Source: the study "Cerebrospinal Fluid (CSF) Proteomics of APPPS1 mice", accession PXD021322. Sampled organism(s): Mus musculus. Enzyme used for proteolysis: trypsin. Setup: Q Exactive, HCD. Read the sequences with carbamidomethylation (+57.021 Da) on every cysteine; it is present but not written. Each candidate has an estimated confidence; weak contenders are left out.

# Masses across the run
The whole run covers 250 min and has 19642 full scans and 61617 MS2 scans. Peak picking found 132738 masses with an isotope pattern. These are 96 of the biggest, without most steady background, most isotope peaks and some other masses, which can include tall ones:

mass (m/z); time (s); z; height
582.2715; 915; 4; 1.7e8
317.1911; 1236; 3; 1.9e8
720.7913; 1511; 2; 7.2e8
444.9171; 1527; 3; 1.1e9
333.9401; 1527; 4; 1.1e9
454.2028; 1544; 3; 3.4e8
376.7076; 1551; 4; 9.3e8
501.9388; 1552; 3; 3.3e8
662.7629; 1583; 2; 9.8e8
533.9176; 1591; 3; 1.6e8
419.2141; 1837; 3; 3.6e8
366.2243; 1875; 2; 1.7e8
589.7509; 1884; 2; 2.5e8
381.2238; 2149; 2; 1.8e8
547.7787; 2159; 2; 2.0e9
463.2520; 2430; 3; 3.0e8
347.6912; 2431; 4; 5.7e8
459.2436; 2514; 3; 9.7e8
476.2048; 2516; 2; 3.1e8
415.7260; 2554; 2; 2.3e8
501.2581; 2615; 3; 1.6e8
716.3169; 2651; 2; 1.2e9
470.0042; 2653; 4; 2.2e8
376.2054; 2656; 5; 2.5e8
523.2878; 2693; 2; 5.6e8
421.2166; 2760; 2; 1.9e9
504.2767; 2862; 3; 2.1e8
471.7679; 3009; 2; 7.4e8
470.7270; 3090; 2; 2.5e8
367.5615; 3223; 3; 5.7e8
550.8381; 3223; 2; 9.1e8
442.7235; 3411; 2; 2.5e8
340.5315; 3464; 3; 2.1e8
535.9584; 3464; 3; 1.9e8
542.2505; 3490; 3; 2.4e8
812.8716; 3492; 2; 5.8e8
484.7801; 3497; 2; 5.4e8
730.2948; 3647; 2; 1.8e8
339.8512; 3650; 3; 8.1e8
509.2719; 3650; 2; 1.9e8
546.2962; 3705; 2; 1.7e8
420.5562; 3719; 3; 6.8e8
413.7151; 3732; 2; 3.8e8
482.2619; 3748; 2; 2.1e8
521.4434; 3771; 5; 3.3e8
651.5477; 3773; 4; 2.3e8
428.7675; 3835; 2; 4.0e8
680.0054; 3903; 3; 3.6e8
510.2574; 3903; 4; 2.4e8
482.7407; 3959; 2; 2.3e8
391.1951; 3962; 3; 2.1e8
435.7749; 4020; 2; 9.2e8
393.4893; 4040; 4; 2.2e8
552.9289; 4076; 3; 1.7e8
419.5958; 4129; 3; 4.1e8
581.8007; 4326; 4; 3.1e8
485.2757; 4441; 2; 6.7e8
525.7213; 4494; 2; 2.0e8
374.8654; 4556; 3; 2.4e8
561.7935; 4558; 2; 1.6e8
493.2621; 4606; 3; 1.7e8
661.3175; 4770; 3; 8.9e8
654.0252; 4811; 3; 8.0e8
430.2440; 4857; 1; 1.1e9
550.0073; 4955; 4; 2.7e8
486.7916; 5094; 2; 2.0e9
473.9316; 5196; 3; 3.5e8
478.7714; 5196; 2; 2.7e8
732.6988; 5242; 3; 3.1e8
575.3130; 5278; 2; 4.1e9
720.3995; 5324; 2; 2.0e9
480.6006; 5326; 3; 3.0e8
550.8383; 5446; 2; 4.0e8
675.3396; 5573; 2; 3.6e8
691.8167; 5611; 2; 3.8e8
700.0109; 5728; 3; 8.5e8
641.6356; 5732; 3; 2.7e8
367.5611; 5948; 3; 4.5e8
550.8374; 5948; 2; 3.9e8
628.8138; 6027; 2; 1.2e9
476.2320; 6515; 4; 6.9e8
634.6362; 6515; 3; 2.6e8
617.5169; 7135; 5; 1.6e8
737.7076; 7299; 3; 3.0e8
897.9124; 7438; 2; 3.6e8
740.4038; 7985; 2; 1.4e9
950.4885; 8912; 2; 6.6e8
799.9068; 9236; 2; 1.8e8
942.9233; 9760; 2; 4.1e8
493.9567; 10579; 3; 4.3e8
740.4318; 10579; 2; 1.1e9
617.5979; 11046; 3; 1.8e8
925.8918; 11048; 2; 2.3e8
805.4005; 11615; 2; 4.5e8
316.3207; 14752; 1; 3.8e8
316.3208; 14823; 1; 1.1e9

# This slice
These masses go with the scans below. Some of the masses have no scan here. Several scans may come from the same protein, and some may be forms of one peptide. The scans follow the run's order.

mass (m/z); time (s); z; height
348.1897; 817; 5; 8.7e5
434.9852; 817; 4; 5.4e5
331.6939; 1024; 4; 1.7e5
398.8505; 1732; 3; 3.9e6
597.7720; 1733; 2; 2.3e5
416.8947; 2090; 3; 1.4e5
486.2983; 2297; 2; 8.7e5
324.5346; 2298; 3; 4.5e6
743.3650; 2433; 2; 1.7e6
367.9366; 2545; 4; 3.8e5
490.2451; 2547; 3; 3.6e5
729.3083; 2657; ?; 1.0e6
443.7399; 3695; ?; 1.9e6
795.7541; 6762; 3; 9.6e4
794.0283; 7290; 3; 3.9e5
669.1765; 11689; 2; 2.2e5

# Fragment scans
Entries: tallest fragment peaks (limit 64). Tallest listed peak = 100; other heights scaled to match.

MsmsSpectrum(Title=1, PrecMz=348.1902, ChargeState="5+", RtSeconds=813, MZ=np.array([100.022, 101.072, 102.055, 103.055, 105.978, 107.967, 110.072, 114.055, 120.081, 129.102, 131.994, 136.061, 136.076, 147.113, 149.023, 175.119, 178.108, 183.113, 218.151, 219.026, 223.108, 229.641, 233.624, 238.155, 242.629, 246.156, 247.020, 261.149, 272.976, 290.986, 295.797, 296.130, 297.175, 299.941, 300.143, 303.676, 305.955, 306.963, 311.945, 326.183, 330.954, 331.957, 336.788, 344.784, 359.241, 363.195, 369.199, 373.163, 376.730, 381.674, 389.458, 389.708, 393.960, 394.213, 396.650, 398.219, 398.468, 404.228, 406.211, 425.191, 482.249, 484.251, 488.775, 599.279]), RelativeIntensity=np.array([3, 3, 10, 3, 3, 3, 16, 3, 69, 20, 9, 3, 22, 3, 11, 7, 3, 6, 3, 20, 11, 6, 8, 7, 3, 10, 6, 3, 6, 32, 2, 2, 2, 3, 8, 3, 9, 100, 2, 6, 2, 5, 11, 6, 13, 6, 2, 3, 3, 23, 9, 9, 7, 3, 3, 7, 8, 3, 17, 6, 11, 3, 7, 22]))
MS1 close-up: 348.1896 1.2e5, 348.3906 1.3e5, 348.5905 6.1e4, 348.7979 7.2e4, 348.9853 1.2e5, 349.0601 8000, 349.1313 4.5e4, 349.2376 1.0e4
Peak annotations:
175.12 → y1
246.16 → y2
359.24 → y3
376.73 → y6(2+)
297.18 → y7(3+)
488.78 → y8(2+)
326.18 → y8(3+)
369.20 → y9(3+)
404.23 → b3
344.78 → precursor-NH3(5+)
101.07 → Imm-Q
102.06 → Imm-E
110.07 → Imm-H
120.08 → Imm-F
Candidate sequences:
  FKQVEESHKQHLAR	0.99

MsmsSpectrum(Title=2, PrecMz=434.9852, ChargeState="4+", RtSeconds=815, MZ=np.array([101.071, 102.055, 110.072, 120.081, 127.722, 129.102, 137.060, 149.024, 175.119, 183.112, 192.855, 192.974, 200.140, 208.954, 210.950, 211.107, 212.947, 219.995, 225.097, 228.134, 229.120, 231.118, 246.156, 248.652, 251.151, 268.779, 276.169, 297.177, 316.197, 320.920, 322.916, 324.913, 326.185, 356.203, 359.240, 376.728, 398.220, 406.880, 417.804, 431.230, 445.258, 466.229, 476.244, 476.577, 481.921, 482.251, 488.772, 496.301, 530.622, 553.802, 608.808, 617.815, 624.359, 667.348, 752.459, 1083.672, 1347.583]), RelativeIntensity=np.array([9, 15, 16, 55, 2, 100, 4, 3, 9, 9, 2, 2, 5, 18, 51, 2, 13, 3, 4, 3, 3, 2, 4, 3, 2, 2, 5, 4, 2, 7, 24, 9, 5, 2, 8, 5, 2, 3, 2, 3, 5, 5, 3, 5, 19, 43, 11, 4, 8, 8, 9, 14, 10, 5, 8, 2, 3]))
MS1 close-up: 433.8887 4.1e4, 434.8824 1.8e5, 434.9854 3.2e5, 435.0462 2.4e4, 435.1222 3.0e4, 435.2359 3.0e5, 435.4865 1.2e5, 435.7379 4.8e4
Same neutral mass as scan 1, in a different charge state and at about the same time. The peaks in common include that scan's y1, y2, y3, y6(2+), y7(3+), y8(2+) and y8(3+).
Peak annotations:
175.12 → y1
246.16 → y2
359.24 → y3
496.30 → y4
248.65 → y4(2+)
624.36 → y5
752.46 → y6
376.73 → y6(2+)
445.26 → y7(2+)
297.18 → y7(3+)
488.77 → y8(2+)
326.19 → y8(3+)
617.82 → y10(2+)
667.35 → y11(2+)
530.62 → y13(3+)
398.22 → y13(4+)
276.17 → b2
608.81 → y10-H2O(2+)
101.07 → Imm-Q
102.06 → Imm-E
110.07 → Imm-H
120.08 → Imm-F
Candidate sequences:
  FKQVEESHKQHLAR	0.99

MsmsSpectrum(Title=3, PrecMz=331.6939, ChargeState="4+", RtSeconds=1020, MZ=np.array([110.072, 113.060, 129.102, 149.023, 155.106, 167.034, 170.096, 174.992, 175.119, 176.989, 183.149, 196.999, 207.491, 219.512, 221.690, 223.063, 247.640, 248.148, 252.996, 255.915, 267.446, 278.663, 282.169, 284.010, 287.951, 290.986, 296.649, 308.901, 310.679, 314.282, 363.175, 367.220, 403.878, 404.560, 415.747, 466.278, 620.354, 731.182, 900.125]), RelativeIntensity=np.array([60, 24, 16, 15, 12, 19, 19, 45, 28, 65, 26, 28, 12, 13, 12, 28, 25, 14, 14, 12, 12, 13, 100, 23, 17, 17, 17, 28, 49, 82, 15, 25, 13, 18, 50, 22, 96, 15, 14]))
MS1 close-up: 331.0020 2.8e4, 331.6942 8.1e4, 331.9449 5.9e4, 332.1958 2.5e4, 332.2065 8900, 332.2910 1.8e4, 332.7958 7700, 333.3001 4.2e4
Peak annotations:
175.12 → y1
466.28 → y3
282.17 → y4(2+)
620.35 → y5
310.68 → y5(2+)
367.22 → y6(2+)
415.75 → y7(2+)
247.64 → b4(2+)
110.07 → Imm-H
Candidate sequences:
  IHKDPLGPYKR	0.99

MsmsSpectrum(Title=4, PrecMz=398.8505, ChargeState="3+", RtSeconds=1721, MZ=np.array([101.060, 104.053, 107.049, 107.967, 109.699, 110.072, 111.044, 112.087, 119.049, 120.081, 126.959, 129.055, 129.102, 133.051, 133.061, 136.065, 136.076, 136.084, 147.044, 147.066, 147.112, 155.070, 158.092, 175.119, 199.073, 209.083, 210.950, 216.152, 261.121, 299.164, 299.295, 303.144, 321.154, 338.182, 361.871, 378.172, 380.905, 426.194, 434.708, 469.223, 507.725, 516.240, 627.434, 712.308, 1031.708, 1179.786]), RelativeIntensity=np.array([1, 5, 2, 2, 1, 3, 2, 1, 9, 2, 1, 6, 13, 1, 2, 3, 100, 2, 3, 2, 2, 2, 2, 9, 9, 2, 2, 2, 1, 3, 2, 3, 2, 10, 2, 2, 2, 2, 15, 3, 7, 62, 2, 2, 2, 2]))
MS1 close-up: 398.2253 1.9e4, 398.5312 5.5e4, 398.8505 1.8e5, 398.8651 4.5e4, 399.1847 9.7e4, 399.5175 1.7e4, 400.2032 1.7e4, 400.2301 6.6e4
Peak annotations:
175.12 → y1
338.18 → y2
469.22 → y3
712.31 → y5
434.71 → y6(2+)
516.24 → y7(2+)
158.09 → y1-NH3
321.15 → y2-NH3
426.19 → y6-NH3(2+)
507.73 → y7-NH3(2+)
104.05 → Imm-M
112.09 → Imm-R-NH3
136.08 → Imm-Y
Candidate sequences:
  YYRENMYR	0.99

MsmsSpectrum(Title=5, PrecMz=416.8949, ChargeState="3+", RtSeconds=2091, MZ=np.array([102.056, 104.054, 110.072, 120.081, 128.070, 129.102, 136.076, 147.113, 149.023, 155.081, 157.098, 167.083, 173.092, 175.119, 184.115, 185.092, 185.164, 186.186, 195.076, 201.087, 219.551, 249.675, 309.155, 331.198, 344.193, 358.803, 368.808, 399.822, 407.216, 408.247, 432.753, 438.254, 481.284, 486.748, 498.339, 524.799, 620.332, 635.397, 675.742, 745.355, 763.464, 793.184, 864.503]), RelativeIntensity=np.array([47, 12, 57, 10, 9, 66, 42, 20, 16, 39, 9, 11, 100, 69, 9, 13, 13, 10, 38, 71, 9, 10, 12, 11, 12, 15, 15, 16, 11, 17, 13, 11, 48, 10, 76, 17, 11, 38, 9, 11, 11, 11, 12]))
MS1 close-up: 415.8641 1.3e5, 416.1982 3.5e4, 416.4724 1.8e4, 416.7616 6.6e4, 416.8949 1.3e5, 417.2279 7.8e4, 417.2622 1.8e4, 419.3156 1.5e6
Peak annotations:
175.12 → y1
498.34 → y4
249.68 → y4(2+)
635.40 → y5
763.46 → y6
864.50 → y7
432.75 → y7(2+)
481.28 → y8(2+)
524.80 → y9(2+)
201.09 → b2
173.09 → a2
157.10 → int(SP-CO)
167.08 → int(SP-H2O)
185.09 → int(SP)
102.06 → Imm-E
110.07 → Imm-H
Candidate sequences:
  AESPTQHPLLR	0.99

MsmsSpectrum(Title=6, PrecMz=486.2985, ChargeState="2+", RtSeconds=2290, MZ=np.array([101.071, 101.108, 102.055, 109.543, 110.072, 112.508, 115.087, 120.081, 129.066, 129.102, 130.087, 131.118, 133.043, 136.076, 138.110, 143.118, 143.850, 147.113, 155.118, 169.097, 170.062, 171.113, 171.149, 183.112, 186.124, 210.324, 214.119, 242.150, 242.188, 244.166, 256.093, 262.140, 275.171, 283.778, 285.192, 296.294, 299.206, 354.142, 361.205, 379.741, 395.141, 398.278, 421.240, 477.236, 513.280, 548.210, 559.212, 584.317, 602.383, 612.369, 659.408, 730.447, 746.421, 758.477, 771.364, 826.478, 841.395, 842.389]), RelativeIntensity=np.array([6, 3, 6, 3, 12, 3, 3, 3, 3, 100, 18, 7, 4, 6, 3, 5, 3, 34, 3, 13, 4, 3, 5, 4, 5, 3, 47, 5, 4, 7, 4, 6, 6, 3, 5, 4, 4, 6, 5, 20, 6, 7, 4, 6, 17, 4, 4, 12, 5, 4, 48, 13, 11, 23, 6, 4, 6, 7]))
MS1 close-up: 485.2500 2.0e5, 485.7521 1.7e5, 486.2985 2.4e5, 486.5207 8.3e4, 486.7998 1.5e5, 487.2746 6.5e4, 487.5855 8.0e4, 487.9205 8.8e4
Peak annotations:
147.11 → y1
262.14 → y2
361.21 → y3
602.38 → y5
659.41 → y6
758.48 → y7
379.74 → y7(2+)
214.12 → b3
129.10 → y1-H2O
130.09 → y1-NH3
186.12 → a3
299.21 → int(GIK)
398.28 → int(VGIK)
101.11 → Imm-K
Candidate sequences:
  GGVVGIKVDK	0.99

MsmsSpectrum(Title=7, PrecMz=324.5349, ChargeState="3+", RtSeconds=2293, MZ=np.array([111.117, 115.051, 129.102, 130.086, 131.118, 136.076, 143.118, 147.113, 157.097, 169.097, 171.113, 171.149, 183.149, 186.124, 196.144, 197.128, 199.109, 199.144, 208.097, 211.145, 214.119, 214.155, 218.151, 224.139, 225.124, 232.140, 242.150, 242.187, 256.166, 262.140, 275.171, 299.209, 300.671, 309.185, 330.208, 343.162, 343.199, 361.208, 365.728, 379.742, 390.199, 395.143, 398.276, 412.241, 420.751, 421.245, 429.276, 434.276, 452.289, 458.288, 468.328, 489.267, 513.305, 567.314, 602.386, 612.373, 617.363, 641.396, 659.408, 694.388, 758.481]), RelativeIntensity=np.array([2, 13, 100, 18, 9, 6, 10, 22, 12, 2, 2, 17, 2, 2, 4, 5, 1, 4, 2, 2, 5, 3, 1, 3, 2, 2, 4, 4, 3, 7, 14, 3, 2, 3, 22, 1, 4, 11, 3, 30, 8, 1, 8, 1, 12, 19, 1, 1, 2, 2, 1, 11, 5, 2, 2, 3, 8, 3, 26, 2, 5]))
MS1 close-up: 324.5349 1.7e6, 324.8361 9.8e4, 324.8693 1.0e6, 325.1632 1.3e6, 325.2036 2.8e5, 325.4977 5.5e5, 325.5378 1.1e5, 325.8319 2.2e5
The same neutral mass as scan 6, in a different charge state and at about the same time. Recurring here: scan 6's b3, y1, y2, y3, y5, y6, y7 and y7(2+).
Peak annotations:
147.11 → y1
262.14 → y2
361.21 → y3
602.39 → y5
659.41 → y6
330.21 → y6(2+)
758.48 → y7
379.74 → y7(2+)
429.28 → y8(2+)
115.05 → b2
214.12 → b3
129.10 → y1-H2O
130.09 → y1-NH3
343.20 → y3-H2O
641.40 → y6-H2O
186.12 → a3
256.17 → int(GVV)
299.21 → int(GIK)
398.28 → int(VGIK)
Candidate sequences:
  GGVVGIKVDK	0.98

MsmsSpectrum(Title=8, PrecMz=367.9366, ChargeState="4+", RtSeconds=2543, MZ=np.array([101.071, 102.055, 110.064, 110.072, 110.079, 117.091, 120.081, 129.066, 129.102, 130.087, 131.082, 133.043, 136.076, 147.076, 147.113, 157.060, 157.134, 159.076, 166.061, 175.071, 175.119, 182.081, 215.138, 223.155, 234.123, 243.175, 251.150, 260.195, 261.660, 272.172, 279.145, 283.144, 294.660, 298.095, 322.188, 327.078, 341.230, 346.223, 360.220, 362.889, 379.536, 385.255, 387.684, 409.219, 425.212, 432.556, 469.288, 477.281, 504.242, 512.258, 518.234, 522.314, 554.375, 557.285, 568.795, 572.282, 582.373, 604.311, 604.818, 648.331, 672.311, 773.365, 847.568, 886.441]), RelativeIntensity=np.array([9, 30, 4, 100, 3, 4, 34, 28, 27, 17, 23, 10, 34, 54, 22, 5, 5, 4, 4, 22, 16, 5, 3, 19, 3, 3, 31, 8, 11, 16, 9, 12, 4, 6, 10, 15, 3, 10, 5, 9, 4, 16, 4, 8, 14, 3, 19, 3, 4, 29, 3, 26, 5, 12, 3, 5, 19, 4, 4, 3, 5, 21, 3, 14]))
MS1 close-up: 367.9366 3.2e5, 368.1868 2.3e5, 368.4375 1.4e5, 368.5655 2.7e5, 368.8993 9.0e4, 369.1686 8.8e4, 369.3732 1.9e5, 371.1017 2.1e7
Peak annotations:
147.11 → y1
260.20 → y2
557.29 → y4
279.15 → y4(2+)
672.31 → y5
773.37 → y6
886.44 → y7
512.26 → y8(2+)
568.80 → y9(2+)
379.54 → y9(3+)
604.31 → y10(2+)
175.07 → b2
129.10 → y1-H2O
130.09 → y1-NH3
243.18 → y2-NH3
157.06 → b2-H2O
283.14 → b6-H2O(2+)
147.08 → a2
322.19 → int(ALH)
409.22 → int(SALH)
110.07 → Imm-H
133.04 → Imm-C(cam)
604.82 → y10(2+) 13C
Candidate sequences:
  SSSALHITDCHLK	0.99
Apparently also in the isolation window: RLAQIHIPR, 3+, precursor 368.56. Ions: y1 175.12, y2 272.17, b3 341.23, y3 385.26, b4 469.29, y4 522.31, b5 582.37

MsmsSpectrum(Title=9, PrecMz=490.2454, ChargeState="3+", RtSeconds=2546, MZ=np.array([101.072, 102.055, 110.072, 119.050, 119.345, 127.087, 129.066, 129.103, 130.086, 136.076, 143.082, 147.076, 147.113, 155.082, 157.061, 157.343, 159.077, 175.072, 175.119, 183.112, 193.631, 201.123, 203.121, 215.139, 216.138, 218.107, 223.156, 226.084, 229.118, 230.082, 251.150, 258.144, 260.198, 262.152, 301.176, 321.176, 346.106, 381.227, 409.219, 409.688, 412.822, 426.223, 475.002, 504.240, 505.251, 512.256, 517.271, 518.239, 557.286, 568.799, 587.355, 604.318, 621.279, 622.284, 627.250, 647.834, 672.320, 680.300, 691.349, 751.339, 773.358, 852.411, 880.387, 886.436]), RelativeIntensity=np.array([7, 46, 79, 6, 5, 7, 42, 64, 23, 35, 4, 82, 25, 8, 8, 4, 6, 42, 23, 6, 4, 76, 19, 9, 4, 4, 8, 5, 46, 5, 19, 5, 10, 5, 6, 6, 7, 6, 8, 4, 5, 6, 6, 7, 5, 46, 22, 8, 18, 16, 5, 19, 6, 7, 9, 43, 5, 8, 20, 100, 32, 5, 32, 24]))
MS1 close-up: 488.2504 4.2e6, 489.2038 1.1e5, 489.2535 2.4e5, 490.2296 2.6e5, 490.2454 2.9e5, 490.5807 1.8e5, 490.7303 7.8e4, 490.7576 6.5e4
Same neutral mass as scan 8, in a different charge state and at about the same time. Recurring here: that scan's y1, y2, y4, y5, y6, y8(2+), y9(2+) and y10(2+).
Peak annotations:
147.11 → y1
260.20 → y2
557.29 → y4
672.32 → y5
773.36 → y6
512.26 → y8(2+)
568.80 → y9(2+)
604.32 → y10(2+)
647.83 → y11(2+)
691.35 → y12(2+)
175.07 → b2
129.10 → y1-H2O
130.09 → y1-NH3
157.06 → b2-H2O
147.08 → a2
409.22 → int(SALH)
110.07 → Imm-H
Candidate sequences:
  SSSALHITDCHLK	0.99

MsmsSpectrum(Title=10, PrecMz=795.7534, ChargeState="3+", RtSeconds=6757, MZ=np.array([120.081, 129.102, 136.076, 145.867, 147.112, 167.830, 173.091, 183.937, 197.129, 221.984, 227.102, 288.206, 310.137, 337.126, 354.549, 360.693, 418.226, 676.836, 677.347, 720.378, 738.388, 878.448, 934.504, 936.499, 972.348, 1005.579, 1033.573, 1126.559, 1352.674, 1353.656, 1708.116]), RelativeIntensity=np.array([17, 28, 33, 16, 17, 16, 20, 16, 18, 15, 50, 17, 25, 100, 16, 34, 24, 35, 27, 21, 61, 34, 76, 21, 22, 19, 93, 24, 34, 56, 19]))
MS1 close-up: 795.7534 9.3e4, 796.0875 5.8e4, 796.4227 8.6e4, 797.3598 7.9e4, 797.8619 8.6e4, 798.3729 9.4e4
Peak annotations:
147.11 → y1
878.45 → y8
1126.56 → y10
1352.67 → y12
676.84 → y12(2+)
738.39 → b8
418.23 → b9(2+)
934.50 → b10
1033.57 → b11
129.10 → y1-H2O
720.38 → b8-H2O
360.69 → b8-H2O(2+)
1005.58 → a11
173.09 → int(TA)
197.13 → int(PV)
227.10 → int(PE)
120.08 → Imm-F
136.08 → Imm-Y
Candidate sequences:
  RPAAASPSPVVPETFPYETAVAK	0.90

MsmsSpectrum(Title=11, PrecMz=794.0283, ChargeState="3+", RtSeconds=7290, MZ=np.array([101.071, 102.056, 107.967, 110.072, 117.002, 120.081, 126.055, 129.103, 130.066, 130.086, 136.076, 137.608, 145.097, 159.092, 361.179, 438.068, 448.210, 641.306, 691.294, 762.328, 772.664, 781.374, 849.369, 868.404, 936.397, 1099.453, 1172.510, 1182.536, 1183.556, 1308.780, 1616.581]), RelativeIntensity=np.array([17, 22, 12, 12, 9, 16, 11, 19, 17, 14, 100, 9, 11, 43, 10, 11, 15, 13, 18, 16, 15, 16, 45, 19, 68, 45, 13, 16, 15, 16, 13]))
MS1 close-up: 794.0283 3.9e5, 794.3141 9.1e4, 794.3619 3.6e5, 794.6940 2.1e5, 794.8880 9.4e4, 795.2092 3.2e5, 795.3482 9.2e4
Peak annotations:
361.18 → y3
448.21 → y4
691.29 → y6
762.33 → y7
849.37 → y8
936.40 → y9
1099.45 → y10
781.37 → b7
868.40 → b8
1182.54 → b10
101.07 → Imm-Q
102.06 → Imm-E
136.08 → Imm-Y
159.09 → Imm-W
Candidate sequences:
  LPTNPEESWQVYSSAQDSEGR	0.99

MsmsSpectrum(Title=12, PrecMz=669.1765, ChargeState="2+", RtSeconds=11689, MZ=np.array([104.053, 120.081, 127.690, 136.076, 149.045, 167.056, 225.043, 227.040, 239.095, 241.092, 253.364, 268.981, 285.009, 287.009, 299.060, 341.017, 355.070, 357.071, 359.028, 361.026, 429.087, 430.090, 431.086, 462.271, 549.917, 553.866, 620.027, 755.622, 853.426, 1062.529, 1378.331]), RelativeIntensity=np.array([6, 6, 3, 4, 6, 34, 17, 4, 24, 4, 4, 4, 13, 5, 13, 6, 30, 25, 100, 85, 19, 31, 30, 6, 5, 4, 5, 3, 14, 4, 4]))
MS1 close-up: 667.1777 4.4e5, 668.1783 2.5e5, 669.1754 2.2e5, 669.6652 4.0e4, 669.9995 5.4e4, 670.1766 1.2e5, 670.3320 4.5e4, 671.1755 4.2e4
Peak annotations: nothing assigned
Candidate sequences: unknown

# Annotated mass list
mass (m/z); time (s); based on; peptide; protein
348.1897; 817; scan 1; FKQVEESHKQHLAR; Olfm1
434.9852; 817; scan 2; FKQVEESHKQHLAR; Olfm1
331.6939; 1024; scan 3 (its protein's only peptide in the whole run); IHKDPLGPYKR; Cd48 (rests on one peptide)
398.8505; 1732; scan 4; YYRENMYR; Prnp
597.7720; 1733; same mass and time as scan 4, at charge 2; YYRENMYR; Prnp
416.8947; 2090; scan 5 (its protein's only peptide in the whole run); AESPTQHPLLR; Tmem132e (rests on one peptide)
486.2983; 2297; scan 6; GGVVGIKVDK; Aldoa
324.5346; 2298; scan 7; GGVVGIKVDK; Aldoa
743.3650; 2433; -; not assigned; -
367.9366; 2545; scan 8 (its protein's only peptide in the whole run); SSSALHITDCHLK; Rnase1 (rests on one peptide)
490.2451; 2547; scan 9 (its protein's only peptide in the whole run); SSSALHITDCHLK; Rnase1 (rests on one peptide)
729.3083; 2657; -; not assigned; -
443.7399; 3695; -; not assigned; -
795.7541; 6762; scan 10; RPAAASPSPVVPETFPYETAVAK; Rgma
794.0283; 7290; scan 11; LPTNPEESWQVYSSAQDSEGR; Olfm1
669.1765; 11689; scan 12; not assigned; -

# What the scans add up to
- Scans 1, 2 and 11: 2 peptides of Noelin (Olfm1, O88998). These scans cover residues 52-72 and 136-149 of its 485 residues.